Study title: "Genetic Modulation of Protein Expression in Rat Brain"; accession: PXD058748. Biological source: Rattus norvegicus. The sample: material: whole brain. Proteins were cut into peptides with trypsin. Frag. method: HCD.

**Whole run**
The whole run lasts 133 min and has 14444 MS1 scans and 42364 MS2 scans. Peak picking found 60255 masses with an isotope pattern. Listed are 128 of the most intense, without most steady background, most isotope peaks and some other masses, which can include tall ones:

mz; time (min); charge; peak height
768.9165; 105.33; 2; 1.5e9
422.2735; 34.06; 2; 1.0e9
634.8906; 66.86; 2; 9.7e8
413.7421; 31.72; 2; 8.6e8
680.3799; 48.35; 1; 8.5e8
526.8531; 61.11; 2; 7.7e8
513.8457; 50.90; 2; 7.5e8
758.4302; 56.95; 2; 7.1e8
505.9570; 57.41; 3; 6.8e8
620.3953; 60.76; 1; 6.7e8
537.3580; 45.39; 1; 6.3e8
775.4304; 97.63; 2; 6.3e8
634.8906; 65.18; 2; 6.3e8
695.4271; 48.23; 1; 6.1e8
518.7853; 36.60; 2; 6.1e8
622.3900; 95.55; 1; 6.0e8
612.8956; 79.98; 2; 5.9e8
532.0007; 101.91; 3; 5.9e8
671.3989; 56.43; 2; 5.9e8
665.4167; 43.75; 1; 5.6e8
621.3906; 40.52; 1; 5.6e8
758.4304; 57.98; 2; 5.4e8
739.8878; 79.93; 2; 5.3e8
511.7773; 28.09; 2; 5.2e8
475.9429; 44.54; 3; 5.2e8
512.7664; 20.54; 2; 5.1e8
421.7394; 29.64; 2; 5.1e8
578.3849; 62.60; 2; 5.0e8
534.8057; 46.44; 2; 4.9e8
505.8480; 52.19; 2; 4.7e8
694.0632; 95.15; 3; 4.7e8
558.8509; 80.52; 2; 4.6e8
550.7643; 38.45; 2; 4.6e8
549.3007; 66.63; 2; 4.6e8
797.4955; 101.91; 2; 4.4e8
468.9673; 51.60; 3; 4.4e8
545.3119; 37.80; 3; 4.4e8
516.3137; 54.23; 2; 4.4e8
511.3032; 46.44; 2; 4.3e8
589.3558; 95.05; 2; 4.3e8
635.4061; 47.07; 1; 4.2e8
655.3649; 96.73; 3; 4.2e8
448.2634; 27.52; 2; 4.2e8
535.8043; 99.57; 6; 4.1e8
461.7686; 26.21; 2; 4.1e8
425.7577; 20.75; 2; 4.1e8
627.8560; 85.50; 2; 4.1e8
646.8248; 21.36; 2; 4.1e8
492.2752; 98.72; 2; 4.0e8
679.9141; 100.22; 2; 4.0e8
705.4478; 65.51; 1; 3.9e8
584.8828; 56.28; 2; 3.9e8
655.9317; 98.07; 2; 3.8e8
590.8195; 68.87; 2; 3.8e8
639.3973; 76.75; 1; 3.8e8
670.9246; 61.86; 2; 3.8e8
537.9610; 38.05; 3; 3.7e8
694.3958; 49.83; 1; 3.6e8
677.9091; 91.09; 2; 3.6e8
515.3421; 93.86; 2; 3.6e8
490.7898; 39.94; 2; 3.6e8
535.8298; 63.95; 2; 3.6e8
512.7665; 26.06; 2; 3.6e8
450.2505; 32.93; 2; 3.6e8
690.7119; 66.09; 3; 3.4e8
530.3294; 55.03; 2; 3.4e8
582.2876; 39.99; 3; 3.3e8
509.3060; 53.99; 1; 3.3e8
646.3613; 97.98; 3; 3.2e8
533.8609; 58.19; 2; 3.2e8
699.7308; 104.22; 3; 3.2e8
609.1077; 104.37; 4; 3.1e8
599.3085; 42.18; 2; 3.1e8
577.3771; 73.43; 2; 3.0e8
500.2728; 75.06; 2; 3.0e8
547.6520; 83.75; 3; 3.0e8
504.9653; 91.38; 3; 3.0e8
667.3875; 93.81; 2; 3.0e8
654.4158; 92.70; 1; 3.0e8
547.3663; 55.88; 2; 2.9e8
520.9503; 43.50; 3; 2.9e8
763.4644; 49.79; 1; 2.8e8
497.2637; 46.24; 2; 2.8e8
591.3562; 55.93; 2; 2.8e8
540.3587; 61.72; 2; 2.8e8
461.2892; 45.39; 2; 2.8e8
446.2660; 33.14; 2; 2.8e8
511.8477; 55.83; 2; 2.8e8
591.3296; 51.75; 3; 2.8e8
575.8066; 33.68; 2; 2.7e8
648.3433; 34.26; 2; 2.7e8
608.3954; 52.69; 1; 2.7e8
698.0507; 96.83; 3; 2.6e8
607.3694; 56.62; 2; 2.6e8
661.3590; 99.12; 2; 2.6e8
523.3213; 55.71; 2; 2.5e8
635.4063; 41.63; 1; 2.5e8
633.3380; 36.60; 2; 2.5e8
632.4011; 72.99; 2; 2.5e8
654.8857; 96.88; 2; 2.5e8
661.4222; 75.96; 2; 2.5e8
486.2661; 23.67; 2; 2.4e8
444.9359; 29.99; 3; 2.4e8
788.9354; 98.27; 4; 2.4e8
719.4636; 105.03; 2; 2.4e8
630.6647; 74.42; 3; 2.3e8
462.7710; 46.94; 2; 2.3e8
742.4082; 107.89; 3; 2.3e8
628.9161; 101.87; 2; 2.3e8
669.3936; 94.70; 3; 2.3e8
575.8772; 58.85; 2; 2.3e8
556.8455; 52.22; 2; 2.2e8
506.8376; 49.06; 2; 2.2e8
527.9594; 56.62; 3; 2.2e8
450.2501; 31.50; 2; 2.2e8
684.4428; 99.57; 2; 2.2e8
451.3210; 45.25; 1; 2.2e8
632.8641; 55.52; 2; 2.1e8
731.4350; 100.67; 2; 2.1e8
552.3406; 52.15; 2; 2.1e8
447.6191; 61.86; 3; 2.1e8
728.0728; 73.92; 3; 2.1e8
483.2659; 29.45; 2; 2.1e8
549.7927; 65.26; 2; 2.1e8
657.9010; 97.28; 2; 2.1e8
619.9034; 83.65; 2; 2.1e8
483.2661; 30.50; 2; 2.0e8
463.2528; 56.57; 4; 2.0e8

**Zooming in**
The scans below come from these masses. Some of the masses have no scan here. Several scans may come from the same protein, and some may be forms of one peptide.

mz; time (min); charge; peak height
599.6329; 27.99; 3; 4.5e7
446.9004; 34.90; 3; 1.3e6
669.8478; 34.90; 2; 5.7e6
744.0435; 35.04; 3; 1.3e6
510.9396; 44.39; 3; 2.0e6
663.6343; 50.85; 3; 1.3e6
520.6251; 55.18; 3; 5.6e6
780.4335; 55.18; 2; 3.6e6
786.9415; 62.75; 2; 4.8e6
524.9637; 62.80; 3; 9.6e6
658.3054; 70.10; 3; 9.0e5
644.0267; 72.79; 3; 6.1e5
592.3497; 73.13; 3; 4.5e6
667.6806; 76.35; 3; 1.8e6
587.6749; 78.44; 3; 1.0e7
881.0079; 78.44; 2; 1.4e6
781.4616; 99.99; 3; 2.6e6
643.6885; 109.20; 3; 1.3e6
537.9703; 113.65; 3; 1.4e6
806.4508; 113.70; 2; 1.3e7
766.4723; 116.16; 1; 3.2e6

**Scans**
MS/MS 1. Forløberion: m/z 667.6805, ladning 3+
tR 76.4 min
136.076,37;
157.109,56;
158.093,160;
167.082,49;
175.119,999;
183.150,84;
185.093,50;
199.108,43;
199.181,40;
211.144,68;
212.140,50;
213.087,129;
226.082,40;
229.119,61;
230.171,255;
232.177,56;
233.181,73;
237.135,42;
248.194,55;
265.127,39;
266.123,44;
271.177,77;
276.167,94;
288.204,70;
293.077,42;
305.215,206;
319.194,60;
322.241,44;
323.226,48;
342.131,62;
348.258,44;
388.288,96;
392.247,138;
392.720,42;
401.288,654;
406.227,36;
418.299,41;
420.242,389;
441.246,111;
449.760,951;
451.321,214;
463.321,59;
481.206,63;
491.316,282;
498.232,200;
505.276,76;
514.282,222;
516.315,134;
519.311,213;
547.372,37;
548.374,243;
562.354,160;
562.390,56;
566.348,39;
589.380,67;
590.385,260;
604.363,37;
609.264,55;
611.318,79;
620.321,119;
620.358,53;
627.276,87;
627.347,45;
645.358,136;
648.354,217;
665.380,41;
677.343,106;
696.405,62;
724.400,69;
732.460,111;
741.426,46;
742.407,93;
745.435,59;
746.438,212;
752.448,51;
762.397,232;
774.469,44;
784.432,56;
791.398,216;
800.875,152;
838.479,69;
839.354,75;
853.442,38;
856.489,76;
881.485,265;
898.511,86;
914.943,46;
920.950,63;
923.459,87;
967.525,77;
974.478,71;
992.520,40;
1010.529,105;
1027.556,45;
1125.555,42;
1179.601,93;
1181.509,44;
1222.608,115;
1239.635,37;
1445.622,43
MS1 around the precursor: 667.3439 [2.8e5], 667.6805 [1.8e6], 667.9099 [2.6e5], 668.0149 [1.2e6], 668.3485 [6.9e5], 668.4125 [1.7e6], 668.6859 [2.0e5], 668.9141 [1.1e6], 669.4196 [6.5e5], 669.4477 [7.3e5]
Assignments: 175.119: y1 +R, 288.204: y2 +L, 401.288: y3 +L, 516.315: y4 +D, 645.358: y5 +E, 898.511: y7 +PR, 449.760: y7^2, 1027.556: y8 +E, 514.282: y8^2, 1239.635: y10 +PD, 620.321: y10^2, 677.343: y11^2 +N, 791.398: y13^2 +VE, 420.242: b1 +(tmtpro)-D, 519.311: b2 +V, 648.354: b3 +E, 762.397: b4 +N, 974.478: b6 +PD, 800.875: b11^2, 157.109: y1-18, 158.093: y1-17, 271.177: y2-17, 627.347: y5-18, 784.432: y6-17, 392.720: y6-17^2, 881.485: y7-17, 441.246: y7-17^2, 1010.529: y8-17, 505.276: y8-18^2, 1125.555: y9-17, 1222.608: y10-17, 611.318: y10-18^2, 392.247: a1, 491.316: a2, 620.358: a3, 185.093: int. PD-28, 213.087: int. PD, 229.119: int. VE, 342.131: int. PDE, 498.232: int. DEPR, 724.400: int. PREDLL, 305.215: intact tag
Candidate: (tmtpro)-DVENPDEPREDLLR (confidence 99%)

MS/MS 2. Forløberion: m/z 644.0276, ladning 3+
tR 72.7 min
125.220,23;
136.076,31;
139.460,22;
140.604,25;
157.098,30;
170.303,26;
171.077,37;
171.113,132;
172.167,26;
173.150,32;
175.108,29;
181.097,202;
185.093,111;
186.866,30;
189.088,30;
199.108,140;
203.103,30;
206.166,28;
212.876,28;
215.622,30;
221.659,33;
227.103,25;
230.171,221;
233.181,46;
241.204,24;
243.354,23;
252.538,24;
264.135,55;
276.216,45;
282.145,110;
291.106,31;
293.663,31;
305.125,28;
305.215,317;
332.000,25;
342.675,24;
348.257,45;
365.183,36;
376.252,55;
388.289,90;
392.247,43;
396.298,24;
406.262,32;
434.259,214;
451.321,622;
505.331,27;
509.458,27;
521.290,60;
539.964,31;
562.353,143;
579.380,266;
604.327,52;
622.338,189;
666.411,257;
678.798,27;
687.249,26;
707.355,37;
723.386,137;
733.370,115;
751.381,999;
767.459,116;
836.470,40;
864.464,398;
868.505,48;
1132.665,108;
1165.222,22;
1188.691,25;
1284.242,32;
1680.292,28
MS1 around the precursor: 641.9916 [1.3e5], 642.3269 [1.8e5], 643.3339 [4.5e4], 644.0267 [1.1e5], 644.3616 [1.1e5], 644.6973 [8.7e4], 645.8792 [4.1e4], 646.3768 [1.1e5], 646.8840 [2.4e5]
Assignments: 451.321: y1 +K(tmtpro), 579.380: y2 +Q, 666.411: y3 +S, 767.459: y4 +T, 868.505: y5 +T, 434.259: b1 +(tmtpro)-E, 521.290: b2 +S, 622.338: b3 +T, 751.381: b4 +E, 864.464: b5 +I, 562.353: y2-17, 604.327: b3-18, 733.370: b4-18, 406.262: a1, 723.386: a4, 836.470: a5, 171.077: int. ST-18, 171.113: int. PT-28, 175.108: int. TT-28, 181.097: int. PT-18, 185.093: int. TT-18, 189.088: int. ST, 199.108: int. PT, 203.103: int. TT, 305.215: intact tag
Candidate: (tmtpro)-ESTEIPTTTSQK(tmtpro) (confidence 99%)

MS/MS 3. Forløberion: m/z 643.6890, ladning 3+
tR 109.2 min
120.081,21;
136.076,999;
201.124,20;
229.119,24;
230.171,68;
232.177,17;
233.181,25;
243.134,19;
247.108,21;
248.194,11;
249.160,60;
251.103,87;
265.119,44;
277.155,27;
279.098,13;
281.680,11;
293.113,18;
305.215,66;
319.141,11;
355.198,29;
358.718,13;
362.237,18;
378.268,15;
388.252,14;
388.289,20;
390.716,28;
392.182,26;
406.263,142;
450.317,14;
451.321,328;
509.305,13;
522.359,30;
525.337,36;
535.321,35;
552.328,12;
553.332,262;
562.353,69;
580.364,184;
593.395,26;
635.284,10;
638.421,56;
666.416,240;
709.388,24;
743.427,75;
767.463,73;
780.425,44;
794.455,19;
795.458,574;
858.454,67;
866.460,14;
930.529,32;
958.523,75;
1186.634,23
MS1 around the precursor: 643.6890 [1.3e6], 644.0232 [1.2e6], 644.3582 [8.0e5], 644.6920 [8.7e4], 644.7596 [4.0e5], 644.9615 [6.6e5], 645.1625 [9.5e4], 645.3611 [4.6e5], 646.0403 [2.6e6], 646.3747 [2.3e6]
Assignments: 451.321: y1 +K(tmtpro), 580.364: y2 +E, 743.427: y3 +Y, 858.454: y4 +D, 406.263: b1 +(tmtpro)-T, 553.332: b2 +F, 666.416: b3 +L, 795.458: b4 +E, 958.523: b5 +Y, 1186.634: b7 +LD, 562.353: y2-18, 281.680: y2-18^2, 535.321: b2-18, 378.268: a1, 525.337: a2, 638.421: a3, 767.463: a4, 930.529: a5, 201.124: int. LD-28, 229.119: int. LD, 243.134: int. LE, 249.160: int. YL-28, 251.103: int. DY-28, 265.119: int. EY-28, 277.155: int. YL, 279.098: int. DY, 293.113: int. EY, 392.182: int. YLD, 120.081: immonium F, 136.076: immonium Y, 305.215: intact tag
Candidate: (tmtpro)-TFLEYLDYEK(tmtpro) (confidence 99%)

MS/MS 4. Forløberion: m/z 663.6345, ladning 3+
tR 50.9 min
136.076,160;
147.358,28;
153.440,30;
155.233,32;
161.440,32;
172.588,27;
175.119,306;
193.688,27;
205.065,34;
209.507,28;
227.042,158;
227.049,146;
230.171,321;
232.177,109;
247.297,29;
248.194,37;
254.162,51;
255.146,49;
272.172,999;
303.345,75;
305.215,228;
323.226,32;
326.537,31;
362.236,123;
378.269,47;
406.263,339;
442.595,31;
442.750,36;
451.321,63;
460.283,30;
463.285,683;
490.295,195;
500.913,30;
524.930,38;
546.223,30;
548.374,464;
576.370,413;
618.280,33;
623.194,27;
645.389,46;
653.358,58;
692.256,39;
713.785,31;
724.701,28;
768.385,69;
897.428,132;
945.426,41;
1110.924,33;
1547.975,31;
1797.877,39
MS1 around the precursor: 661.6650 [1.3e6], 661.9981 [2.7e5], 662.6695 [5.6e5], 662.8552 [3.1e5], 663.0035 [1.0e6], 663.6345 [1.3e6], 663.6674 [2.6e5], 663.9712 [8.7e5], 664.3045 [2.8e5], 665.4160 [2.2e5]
Assignments: 175.119: y1 +R, 272.172: y2 +P, 945.426: y9, 362.236: b1 +(tmtpro)-G, 490.295: b2 +Q, 653.358: b3 +Y, 768.385: b4 +D, 897.428: b5 +E, 254.162: y2-18, 255.146: y2-17, 136.076: immonium Y, 305.215: intact tag
Candidate: (tmtpro)-GQYDEM(ox)GESVADDPR (confidence 99%)

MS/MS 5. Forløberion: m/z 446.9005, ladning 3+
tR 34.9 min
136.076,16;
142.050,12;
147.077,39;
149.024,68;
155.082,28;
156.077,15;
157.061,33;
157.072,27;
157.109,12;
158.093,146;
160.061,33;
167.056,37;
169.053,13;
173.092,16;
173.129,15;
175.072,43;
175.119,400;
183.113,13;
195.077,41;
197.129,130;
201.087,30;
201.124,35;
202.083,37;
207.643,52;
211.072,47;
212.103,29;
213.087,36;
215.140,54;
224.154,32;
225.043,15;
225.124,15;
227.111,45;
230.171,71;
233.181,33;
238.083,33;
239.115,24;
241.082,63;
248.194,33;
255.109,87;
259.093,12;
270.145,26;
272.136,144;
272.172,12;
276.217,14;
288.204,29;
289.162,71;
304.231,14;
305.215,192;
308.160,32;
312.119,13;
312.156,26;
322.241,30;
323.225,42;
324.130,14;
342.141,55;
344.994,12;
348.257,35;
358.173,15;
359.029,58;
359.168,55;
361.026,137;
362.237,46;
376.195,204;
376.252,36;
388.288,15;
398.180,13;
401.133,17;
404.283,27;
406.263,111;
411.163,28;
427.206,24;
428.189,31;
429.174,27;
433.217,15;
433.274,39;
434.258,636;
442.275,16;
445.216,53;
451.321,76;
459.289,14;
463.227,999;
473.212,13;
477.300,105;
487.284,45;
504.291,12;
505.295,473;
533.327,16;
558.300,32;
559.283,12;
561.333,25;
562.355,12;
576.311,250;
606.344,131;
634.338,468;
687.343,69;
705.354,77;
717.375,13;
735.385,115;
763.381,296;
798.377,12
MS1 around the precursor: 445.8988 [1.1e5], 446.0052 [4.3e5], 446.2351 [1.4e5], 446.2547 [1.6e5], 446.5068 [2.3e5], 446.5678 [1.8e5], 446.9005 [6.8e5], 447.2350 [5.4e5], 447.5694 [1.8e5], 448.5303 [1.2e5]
Assignments: 175.119: y1 +R, 289.162: y2 +N, 376.195: y3 +S, 463.227: y4 +S, 576.311: y5 +I, 705.354: y6 +E, 434.258: b1 +(tmtpro)-E, 505.295: b2 +A, 634.338: b3 +E, 763.381: b4 +E, 157.109: y1-18, 158.093: y1-17, 272.136: y2-17, 359.168: y3-17, 445.216: y4-18, 558.300: y5-18, 559.283: y5-17, 687.343: y6-18, 487.284: b2-18, 406.263: a1, 477.300: a2, 606.344: a3, 735.385: a4, 147.077: int. SS-28, 157.061: int. SS-18, 173.092: int. AE-28, 173.129: int. IS-28, 175.072: int. SS, 183.113: int. IS-18, 201.087: int. AE, 201.124: int. IS, 202.083: int. SN, 241.082: int. EE-18, 259.093: int. EE, 305.215: intact tag
Candidate: (tmtpro)-EAEEISSNR (confidence 99%)

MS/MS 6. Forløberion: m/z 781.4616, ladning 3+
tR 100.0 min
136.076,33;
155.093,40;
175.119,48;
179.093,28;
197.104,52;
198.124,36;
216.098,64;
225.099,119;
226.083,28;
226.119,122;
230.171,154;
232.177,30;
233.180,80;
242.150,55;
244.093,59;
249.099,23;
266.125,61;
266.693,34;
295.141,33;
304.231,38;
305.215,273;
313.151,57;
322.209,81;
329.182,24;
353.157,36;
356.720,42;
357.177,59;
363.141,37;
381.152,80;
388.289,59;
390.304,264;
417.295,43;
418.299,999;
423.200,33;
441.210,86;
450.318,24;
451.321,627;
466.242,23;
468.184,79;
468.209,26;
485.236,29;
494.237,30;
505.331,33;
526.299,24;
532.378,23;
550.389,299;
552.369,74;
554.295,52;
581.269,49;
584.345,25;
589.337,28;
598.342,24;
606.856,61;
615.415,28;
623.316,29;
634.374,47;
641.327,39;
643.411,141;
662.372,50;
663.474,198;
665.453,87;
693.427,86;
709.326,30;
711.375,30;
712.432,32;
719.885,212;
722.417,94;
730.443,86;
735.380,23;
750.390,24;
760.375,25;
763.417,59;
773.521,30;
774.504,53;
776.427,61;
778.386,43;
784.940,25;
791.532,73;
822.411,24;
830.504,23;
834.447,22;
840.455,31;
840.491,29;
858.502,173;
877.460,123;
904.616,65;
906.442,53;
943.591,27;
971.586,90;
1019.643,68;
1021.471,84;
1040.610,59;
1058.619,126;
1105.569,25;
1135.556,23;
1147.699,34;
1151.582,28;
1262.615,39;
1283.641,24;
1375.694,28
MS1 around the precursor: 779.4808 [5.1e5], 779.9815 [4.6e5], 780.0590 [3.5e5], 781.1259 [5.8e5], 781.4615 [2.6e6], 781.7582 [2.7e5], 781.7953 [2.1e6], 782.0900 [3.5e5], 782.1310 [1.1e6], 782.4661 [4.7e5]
Assignments: 451.321: y1 +K(tmtpro), 550.389: y2 +V, 663.474: y3 +L, 791.532: y4 +Q, 904.616: y5 +L, 1019.643: y6 +D, 1147.699: y7 +Q, 418.299: b1 +(tmtpro)-L, 643.411: b3 +PQ, 730.443: b4 +S, 858.502: b5 +Q, 971.586: b6 +L, 1058.619: b7 +S, 598.342: b8^2 +H, 662.372: b9^2 +Q, 719.885: b10^2 +D, 776.427: b11^2 +L, 840.455: b12^2 +Q, 532.378: y2-18, 773.521: y4-18, 774.504: y4-17, 634.374: y8-17^2, 712.432: b4-18, 840.491: b5-18, 1040.610: b7-18, 589.337: b8-18^2, 711.375: b10-17^2, 390.304: a1, 615.415: a3, 830.504: a5, 943.591: a6, 197.104: int. SH-28, 198.124: int. PQ-28, 216.098: int. QS, 225.099: int. SH, 226.119: int. PQ, 242.150: int. QL, 244.093: int. QD, 266.125: int. HQ, 295.141: int. PQS-18, 313.151: int. PQS, 329.182: int. SQL, 353.157: int. SHQ, 357.177: int. QDL, 381.152: int. HQD, 441.210: int. PQSQ, 466.242: int. QLSH, 468.184: int. SHQD, 485.236: int. QDLQ, 494.237: int. HQDL, 554.295: int. PQSQL, 641.327: int. PQSQLS, 305.215: intact tag
Candidate: (tmtpro)-LPQSQLSHQDLQLVK(tmtpro) (confidence 99%)

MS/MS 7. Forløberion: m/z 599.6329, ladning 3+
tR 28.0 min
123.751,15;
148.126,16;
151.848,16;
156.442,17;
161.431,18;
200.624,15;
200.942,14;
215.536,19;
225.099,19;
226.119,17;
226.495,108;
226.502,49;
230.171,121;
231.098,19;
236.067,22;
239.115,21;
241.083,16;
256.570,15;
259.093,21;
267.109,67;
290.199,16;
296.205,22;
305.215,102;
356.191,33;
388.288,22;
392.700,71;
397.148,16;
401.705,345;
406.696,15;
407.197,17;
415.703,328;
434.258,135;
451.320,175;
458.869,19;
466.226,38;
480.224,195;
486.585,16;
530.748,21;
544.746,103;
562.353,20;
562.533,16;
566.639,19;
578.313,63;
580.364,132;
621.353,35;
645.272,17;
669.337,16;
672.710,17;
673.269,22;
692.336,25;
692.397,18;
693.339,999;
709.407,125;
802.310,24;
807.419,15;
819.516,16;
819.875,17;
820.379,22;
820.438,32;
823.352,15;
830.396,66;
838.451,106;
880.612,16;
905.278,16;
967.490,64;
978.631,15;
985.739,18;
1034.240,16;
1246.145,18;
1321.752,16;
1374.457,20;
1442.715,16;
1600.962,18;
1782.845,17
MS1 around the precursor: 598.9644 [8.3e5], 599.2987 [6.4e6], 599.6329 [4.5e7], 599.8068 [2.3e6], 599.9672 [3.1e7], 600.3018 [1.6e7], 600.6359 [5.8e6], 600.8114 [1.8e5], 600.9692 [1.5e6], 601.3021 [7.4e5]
Assignments: 451.320: y1 +K(tmtpro), 580.364: y2 +E, 709.407: y3 +E, 838.451: y4 +E, 967.490: y5 +E, 407.197: y7^3 +DH, 434.258: b1 +(tmtpro)-E, 578.313: b3 +SG, 693.339: b4 +D, 830.396: b5 +H, 415.703: b5^2, 480.224: b6^2 +E, 544.746: b7^2 +E, 562.353: y2-18, 820.438: y4-18, 406.696: b5-18^2, 231.098: int. EE-28, 239.115: int. HE-28, 241.083: int. EE-18, 259.093: int. EE, 267.109: int. HE, 397.148: int. SGDH, 305.215: intact tag
Candidate: (tmtpro)-ESGDHEEEEK(tmtpro) (confidence 99%)

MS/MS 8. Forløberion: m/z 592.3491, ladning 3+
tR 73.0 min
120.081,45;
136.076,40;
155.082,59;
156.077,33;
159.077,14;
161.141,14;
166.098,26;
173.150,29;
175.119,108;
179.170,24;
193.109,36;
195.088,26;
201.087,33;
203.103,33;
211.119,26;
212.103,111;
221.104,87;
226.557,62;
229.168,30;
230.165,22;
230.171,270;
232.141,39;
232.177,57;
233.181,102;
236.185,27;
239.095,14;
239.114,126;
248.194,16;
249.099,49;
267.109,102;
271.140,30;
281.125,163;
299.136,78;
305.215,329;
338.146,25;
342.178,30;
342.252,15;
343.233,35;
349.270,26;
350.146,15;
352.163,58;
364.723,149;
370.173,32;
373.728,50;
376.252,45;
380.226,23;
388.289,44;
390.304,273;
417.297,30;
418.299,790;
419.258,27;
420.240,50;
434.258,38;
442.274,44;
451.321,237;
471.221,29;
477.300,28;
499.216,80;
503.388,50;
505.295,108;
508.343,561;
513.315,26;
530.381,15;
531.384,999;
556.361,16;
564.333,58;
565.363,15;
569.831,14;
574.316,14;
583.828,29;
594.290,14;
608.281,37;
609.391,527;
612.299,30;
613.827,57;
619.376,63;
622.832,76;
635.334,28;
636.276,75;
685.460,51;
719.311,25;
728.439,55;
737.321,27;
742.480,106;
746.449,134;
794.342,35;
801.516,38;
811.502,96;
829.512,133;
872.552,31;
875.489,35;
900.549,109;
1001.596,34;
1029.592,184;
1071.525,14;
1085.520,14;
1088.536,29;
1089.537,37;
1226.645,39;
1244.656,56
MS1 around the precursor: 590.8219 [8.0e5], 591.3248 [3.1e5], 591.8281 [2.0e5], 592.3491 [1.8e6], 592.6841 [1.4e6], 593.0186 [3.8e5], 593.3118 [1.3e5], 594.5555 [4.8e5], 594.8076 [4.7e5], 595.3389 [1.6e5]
Assignments: 451.321: y1 +K(tmtpro), 508.343: y2 +G, 609.391: y3 +T, 746.449: y4 +H, 373.728: y4^2, 875.489: y5 +E, 1244.656: y10, 622.832: y10^2, 418.299: b1 +(tmtpro)-I, 531.384: b2 +L, 685.460: b4 +PG, 742.480: b5 +G, 829.512: b6 +S, 900.549: b7 +A, 1029.592: b8 +E, 583.828: b9^2 +H, 728.439: y4-18, 364.723: y4-18^2, 1226.645: y10-18, 613.827: y10-18^2, 811.502: b6-18, 390.304: a1, 503.388: a2, 801.516: a6, 872.552: a7, 1001.596: a8, 155.082: int. PG, 159.077: int. SA, 201.087: int. AE, 211.119: int. HT-28, 212.103: int. PGG, 221.104: int. HT-18, 239.114: int. HT, 249.099: int. EH-18, 267.109: int. EH, 299.136: int. PGGS, 338.146: int. AEH, 370.173: int. PGGSA, 499.216: int. PGGSAE, 305.215: intact tag
Candidate: (tmtpro)-ILPGGSAEHTGK(tmtpro) (confidence 99%)

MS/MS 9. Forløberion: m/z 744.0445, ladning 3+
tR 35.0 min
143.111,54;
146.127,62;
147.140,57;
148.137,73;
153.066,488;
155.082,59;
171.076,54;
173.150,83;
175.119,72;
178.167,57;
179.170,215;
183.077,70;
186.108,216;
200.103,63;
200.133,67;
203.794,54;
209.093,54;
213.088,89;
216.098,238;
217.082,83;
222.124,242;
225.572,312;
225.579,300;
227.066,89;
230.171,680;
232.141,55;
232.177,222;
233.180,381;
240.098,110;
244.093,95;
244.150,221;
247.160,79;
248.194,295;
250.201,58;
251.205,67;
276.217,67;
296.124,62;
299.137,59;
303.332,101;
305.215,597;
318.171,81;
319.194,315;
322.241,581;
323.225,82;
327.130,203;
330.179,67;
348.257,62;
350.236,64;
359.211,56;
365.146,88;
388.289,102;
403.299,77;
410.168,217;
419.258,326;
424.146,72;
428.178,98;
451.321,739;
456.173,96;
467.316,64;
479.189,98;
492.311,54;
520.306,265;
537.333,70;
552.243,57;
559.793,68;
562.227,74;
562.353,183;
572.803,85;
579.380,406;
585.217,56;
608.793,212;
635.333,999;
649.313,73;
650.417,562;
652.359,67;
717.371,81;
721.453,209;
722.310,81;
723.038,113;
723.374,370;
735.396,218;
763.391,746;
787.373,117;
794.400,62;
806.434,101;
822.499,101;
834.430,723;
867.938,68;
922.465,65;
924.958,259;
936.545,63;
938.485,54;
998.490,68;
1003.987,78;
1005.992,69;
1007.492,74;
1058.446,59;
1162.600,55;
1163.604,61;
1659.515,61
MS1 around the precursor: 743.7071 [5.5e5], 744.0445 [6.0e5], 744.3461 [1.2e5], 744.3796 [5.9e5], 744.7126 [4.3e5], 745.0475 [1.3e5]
Assignments: 451.321: y1 +K(tmtpro), 579.380: y2 +Q, 650.417: y3 +A, 721.453: y4 +A, 822.499: y5 +T, 936.545: y6 +N, 419.258: b1 +(tmtpro)-N, 520.306: b2 +T, 635.333: b3 +D, 763.391: b4 +Q, 834.430: b5 +A, 562.353: y2-17, 492.311: a2, 735.396: a4, 806.434: a5, 327.130: int. PDN, 428.178: int. PDNT, 305.215: intact tag
Candidate: (tmtpro)-NTDQATM(ox)PDNTAAQK(tmtpro) (confidence 90%)

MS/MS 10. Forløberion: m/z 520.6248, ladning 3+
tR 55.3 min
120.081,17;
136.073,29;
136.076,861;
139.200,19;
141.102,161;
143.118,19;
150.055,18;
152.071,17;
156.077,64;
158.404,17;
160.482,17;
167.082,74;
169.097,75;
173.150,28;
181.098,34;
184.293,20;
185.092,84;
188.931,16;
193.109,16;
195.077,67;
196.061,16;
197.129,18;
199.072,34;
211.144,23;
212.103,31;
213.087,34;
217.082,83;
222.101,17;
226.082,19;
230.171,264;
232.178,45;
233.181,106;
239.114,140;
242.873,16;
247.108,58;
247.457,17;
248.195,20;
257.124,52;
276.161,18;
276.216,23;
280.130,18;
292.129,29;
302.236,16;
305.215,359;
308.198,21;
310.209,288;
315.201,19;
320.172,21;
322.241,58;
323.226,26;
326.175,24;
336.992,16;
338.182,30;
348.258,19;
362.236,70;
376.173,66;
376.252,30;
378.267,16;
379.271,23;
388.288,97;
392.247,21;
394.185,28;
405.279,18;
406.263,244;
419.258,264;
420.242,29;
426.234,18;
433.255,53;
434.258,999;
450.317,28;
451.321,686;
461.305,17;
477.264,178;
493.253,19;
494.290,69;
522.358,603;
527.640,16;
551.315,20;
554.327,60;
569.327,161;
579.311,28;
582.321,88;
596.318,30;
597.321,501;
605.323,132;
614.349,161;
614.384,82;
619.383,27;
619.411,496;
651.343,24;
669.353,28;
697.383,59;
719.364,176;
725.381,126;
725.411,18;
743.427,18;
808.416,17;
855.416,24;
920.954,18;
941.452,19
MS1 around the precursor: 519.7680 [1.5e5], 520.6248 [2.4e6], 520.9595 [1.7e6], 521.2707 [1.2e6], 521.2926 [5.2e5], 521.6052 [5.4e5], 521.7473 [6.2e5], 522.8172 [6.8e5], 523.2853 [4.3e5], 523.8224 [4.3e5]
Assignments: 451.321: y1 +K(tmtpro), 522.358: y2 +A, 619.411: y3 +P, 310.209: y3^2, 434.258: b1 +(tmtpro)-E, 597.321: b2 +Y, 725.381: b3 +Q, 941.452: b5 +TD, 579.311: b2-18, 808.416: b4-18, 406.263: a1, 569.327: a2, 697.383: a3, 141.102: int. PA-28, 169.097: int. PA, 185.092: int. DP-28, 199.072: int. TD-18, 213.087: int. DP, 217.082: int. TD, 292.129: int. YQ, 136.076: immonium Y, 305.215: intact tag
Candidate: (tmtpro)-EYQTDPAK(tmtpro) (confidence 95%)

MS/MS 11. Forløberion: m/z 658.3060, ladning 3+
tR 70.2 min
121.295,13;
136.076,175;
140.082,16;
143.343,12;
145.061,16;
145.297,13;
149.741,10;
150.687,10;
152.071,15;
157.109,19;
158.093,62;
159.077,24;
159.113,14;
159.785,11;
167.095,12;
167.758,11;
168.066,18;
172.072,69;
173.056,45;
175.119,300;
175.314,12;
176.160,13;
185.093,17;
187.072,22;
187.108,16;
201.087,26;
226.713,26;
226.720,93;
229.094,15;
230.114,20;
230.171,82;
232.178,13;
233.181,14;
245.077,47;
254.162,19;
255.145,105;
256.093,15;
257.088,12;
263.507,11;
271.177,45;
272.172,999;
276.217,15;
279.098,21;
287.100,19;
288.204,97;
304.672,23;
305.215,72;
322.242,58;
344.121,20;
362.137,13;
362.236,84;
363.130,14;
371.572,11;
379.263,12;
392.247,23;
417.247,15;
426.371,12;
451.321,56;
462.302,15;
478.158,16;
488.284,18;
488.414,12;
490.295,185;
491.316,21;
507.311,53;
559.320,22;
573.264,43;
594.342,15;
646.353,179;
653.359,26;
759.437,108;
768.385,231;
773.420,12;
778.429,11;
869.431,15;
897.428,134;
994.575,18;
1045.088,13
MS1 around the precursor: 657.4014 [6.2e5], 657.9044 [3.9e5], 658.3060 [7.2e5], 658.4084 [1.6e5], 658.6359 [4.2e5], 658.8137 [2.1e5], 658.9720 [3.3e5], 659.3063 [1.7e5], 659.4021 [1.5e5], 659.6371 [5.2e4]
Compared with scan 4, the neutral mass is about 15.99 Da lighter. The peaks in common include that scan's b1, b2, b3, b4, b5, y1 and y2.
Assignments: 175.119: y1 +R, 272.172: y2 +P, 573.264: y5 +ADD, 362.236: b1 +(tmtpro)-G, 490.295: b2 +Q, 653.359: b3 +Y, 768.385: b4 +D, 897.428: b5 +E, 157.109: y1-18, 158.093: y1-17, 254.162: y2-18, 255.145: y2-17, 462.302: a2, 869.431: a5, 159.077: int. GE-28, 159.113: int. SV-28, 187.072: int. GE, 187.108: int. SV, 245.077: int. DE, 279.098: int. YD, 136.076: immonium Y, 305.215: intact tag
Candidate: (tmtpro)-GQYDEMGESVADDPR (confidence 90%)

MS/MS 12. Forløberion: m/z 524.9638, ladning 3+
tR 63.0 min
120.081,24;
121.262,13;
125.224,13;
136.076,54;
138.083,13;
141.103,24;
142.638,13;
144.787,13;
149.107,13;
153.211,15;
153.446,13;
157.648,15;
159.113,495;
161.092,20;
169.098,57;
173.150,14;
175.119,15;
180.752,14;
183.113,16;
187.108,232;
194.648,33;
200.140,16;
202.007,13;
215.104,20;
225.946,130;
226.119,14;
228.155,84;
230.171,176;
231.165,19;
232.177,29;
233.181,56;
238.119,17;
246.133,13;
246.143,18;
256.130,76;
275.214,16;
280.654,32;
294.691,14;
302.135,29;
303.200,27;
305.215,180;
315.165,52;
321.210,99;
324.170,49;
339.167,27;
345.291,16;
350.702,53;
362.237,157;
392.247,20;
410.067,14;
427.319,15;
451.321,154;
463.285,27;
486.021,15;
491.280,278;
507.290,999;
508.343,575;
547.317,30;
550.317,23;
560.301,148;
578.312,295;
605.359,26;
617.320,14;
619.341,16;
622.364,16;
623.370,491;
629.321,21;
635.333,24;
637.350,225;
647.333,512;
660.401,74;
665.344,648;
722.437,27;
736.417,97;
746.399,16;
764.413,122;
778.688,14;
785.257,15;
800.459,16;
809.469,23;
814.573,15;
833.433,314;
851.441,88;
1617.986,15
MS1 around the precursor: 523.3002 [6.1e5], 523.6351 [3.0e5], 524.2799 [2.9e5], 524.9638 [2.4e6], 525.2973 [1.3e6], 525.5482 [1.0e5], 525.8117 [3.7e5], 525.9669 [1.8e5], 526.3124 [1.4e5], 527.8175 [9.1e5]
Assignments: 451.321: y1 +K(tmtpro), 508.343: y2 +G, 623.370: y3 +D, 722.437: y4 +V, 809.469: y5 +S, 362.237: b1 +(tmtpro)-G, 491.280: b2 +E, 578.312: b3 +S, 665.344: b4 +S, 764.413: b5 +V, 851.441: b6 +S, 605.359: y3-18, 560.301: b3-18, 647.333: b4-18, 746.399: b5-18, 833.433: b6-18, 463.285: a2, 550.317: a3, 637.350: a4, 736.417: a5, 159.113: int. SV-28, 169.098: int. SV-18, 187.108: int. SV, 215.104: int. VD, 302.135: int. SVD, 305.215: intact tag
Candidate: (tmtpro)-GESSVSVDGK(tmtpro) (confidence 99%)

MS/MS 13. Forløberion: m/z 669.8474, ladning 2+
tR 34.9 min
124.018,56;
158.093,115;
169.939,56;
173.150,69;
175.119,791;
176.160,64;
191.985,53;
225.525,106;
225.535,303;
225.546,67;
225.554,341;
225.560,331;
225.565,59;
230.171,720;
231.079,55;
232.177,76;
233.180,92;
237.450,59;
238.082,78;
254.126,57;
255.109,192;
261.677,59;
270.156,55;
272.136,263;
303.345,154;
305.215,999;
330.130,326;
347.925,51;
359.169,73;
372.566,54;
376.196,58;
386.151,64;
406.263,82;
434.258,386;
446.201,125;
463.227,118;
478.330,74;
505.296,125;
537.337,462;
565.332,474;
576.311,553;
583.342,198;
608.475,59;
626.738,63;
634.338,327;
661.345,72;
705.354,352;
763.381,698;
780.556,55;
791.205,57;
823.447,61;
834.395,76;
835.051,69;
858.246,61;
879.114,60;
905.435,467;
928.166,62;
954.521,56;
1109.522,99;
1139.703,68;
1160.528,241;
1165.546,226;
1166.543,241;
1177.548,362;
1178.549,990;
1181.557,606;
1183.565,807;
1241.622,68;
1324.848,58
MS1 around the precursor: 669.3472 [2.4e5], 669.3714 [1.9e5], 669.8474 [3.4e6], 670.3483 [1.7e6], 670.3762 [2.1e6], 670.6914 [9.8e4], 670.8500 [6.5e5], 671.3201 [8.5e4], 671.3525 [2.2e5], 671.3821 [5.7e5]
The same neutral mass as scan 5, in a different charge state and at about the same time. Shared peaks include that scan's b2, b3, b4, y1, y3, y4, y5 and y6.
Assignments: 175.119: y1 +R, 376.196: y3 +SN, 463.227: y4 +S, 576.311: y5 +I, 705.354: y6 +E, 834.395: y7 +E, 905.435: y8 +A, 434.258: b1 +(tmtpro)-E, 505.296: b2 +A, 634.338: b3 +E, 763.381: b4 +E, 158.093: y1-17, 272.136: y2-17, 359.169: y3-17, 446.201: y4-17, 406.263: a1, 330.130: int. AEE, 305.215: intact tag
Candidate: (tmtpro)-EAEEISSNR (confidence 99%)

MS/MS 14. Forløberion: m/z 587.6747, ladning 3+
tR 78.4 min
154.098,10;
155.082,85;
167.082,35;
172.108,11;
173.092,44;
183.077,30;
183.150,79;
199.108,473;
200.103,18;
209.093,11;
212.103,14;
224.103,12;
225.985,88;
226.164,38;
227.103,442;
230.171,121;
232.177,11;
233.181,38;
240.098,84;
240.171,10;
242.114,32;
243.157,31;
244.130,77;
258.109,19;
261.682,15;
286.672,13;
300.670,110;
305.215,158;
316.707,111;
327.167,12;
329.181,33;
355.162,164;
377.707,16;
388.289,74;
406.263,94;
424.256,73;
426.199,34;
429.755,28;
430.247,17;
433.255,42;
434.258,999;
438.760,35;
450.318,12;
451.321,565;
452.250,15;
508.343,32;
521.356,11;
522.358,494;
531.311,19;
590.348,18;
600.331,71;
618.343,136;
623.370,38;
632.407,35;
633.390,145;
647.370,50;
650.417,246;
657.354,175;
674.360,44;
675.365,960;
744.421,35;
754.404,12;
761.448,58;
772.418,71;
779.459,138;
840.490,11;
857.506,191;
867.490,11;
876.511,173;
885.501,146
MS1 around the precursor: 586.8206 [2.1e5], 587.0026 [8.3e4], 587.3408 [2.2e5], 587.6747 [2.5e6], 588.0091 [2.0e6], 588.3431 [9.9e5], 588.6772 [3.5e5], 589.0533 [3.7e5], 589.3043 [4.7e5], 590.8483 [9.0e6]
Assignments: 451.321: y1 +K(tmtpro), 226.164: y1^2, 522.358: y2 +A, 261.682: y2^2, 650.417: y3 +Q, 779.459: y4 +E, 876.511: y5 +P, 438.760: y5^2, 434.258: b1 +(tmtpro)-E, 531.311: b2 +P, 618.343: b3 +S, 675.365: b4 +G, 772.418: b5 +P, 885.501: b6 +L, 632.407: y3-18, 633.390: y3-17, 761.448: y4-18, 429.755: y5-18^2, 430.247: y5-17^2, 600.331: b3-18, 657.354: b4-18, 754.404: b5-18, 867.490: b6-18, 406.263: a1, 590.348: a3, 647.370: a4, 744.421: a5, 857.506: a6, 155.082: int. GP, 172.108: int. QA-28, 199.108: int. PE-28, 200.103: int. QA, 209.093: int. PE-18, 224.103: int. PSG-18, 227.103: int. PE, 240.098: int. EQ-18, 242.114: int. PSG, 258.109: int. EQ, 355.162: int. PEQ, 426.199: int. PEQA, 452.250: int. PSGPL, 305.215: intact tag
Candidate: (tmtpro)-EPSGPLPEQAK(tmtpro) (confidence 99%)

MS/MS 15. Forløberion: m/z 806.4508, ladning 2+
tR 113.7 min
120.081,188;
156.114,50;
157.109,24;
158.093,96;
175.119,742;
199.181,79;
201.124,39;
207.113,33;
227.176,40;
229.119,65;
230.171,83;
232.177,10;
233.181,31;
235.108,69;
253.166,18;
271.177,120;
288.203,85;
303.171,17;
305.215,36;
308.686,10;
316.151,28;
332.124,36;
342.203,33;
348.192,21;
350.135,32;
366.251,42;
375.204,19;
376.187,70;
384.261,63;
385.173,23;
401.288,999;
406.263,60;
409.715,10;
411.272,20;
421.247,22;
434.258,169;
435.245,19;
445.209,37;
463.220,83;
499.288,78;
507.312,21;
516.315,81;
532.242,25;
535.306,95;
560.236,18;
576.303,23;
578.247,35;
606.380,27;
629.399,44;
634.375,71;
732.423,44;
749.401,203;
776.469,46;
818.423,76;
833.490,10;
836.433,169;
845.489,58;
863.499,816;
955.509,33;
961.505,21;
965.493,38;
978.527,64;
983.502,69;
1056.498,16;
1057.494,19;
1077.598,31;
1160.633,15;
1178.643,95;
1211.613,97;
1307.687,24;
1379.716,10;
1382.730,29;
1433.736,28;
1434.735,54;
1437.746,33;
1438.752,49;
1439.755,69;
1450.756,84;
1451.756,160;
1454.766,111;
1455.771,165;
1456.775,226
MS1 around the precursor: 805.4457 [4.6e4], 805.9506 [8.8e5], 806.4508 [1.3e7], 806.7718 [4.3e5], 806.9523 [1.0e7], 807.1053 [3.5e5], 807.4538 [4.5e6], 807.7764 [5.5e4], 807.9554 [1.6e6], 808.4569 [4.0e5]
Assignments: 175.119: y1 +R, 288.203: y2 +L, 401.288: y3 +L, 516.315: y4 +D, 629.399: y5 +L, 776.469: y6 +F, 863.499: y7 +S, 978.527: y8 +D, 1077.598: y9 +V, 1178.643: y10 +T, 434.258: b1 +(tmtpro)-E, 535.306: b2 +T, 634.375: b3 +V, 749.401: b4 +D, 836.433: b5 +S, 983.502: b6 +F, 1211.613: b8 +LD, 157.109: y1-18, 158.093: y1-17, 271.177: y2-17, 384.261: y3-17, 499.288: y4-17, 845.489: y7-18, 961.505: y8-17, 1160.633: y10-18, 818.423: b5-18, 965.493: b6-18, 406.263: a1, 507.312: a2, 606.380: a3, 955.509: a6, 199.181: int. LL-28, 201.124: int. TV, 207.113: int. SF-28, 227.176: int. LL, 229.119: int. LD, 235.108: int. SF, 316.151: int. TVD, 332.124: int. DSF-18, 342.203: int. LDL, 348.192: int. SFL, 350.135: int. DSF, 376.187: int. FLD, 463.220: int. DSFL, 120.081: immonium F, 305.215: intact tag
Candidate: (tmtpro)-ETVDSFLDLLR (confidence 99%)

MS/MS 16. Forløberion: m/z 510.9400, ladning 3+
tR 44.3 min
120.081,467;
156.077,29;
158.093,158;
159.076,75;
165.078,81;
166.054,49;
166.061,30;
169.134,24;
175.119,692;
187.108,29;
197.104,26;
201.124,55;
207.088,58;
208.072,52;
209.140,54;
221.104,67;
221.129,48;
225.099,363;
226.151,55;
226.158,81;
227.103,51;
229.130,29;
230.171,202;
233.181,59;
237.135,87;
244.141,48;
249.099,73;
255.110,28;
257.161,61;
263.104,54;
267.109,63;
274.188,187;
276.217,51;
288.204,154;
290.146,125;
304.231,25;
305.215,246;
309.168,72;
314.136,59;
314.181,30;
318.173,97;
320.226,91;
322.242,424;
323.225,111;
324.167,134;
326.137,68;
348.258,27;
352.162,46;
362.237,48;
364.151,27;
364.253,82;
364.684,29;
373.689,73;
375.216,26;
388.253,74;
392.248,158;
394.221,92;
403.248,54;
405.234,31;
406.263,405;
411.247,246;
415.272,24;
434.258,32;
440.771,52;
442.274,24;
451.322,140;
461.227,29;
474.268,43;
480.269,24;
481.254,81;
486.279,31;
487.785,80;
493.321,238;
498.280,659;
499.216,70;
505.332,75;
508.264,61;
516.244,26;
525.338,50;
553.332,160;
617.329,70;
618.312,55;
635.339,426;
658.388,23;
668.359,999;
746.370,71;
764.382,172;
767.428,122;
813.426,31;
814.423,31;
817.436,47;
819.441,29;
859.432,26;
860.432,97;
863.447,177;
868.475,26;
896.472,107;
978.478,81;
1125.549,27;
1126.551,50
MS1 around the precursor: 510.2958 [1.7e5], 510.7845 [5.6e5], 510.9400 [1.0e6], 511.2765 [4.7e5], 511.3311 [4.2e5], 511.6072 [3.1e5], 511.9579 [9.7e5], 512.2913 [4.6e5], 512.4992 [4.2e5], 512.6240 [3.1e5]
Assignments: 175.119: y1 +R, 274.188: y2 +V, 411.247: y3 +H, 498.280: y4 +S, 635.339: y5 +H, 318.173: y5^2, 764.382: y6 +E, 863.447: y7 +V, 978.478: y8 +D, 1125.549: y9 +F, 406.263: b1 +(tmtpro)-T, 553.332: b2 +F, 668.359: b3 +D, 767.428: b4 +V, 896.472: b5 +E, 158.093: y1-17, 257.161: y2-17, 394.221: y3-17, 480.269: y4-18, 481.254: y4-17, 617.329: y5-18, 618.312: y5-17, 309.168: y5-18^2, 746.370: y6-18, 373.689: y6-18^2, 508.264: b6-18^2, 525.338: a2, 868.475: a5, 197.104: int. HS-28, 207.088: int. HS-18, 209.140: int. HV-28, 225.099: int. HS, 237.135: int. HV, 249.099: int. EH-18, 263.104: int. FD, 267.109: int. EH, 324.167: int. SHV, 461.227: int. HSHV, 120.081: immonium F, 305.215: intact tag
Candidate: (tmtpro)-TFDVEHSHVR (confidence 99%)

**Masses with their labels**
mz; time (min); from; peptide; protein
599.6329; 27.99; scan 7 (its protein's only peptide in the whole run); (tmtpro)-ESGDHEEEEK(tmtpro); Hdgf (rests on one peptide)
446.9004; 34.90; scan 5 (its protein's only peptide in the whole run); (tmtpro)-EAEEISSNR; Cog8 (rests on one peptide)
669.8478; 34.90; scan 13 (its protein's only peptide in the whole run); (tmtpro)-EAEEISSNR; Cog8 (rests on one peptide)
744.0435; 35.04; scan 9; (tmtpro)-NTDQATM(ox)PDNTAAQK(tmtpro); Myh14
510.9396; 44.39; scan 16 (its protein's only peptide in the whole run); (tmtpro)-TFDVEHSHVR; RragB (rests on one peptide)
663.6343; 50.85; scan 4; (tmtpro)-GQYDEM(ox)GESVADDPR; Pclo
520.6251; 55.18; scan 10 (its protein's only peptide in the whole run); (tmtpro)-EYQTDPAK(tmtpro); Unc13a (rests on one peptide)
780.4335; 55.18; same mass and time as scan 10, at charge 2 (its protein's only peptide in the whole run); (tmtpro)-EYQTDPAK(tmtpro); Unc13a (rests on one peptide)
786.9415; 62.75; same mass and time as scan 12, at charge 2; (tmtpro)-GESSVSVDGK(tmtpro); Ap3d1
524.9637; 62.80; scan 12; (tmtpro)-GESSVSVDGK(tmtpro); Ap3d1
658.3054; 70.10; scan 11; (tmtpro)-GQYDEMGESVADDPR; Pclo
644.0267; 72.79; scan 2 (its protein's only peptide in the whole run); (tmtpro)-ESTEIPTTTSQK(tmtpro); Ralgapa1 (rests on one peptide)
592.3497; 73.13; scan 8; (tmtpro)-ILPGGSAEHTGK(tmtpro); a variant or close relative of Pclo
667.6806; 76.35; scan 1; (tmtpro)-DVENPDEPREDLLR; Rab3gap2
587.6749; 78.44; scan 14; (tmtpro)-EPSGPLPEQAK(tmtpro); Pclo
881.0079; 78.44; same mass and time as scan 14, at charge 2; (tmtpro)-EPSGPLPEQAK(tmtpro); Pclo
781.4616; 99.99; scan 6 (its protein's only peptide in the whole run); (tmtpro)-LPQSQLSHQDLQLVK(tmtpro); Rps6ka1 (rests on one peptide)
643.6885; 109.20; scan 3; (tmtpro)-TFLEYLDYEK(tmtpro); Rab3gap2
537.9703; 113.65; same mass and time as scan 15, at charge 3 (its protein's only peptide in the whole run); (tmtpro)-ETVDSFLDLLR; a variant or close relative of Slc1a3 (rests on one peptide)
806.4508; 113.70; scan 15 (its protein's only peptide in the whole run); (tmtpro)-ETVDSFLDLLR; a variant or close relative of Slc1a3 (rests on one peptide)
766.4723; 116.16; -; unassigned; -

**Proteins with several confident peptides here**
- Scans 1 and 3: 2 peptides of RAB3 GTPase activating non-catalytic protein subunit 2 (Rab3gap2, F1LMT8). These scans cover residues 680-689 and 932-945 of its 1336 residues.
- Scans 4, 8, 11 and 14: 3 peptides of Protein piccolo (Pclo, Q9JKS6) or of its close relatives.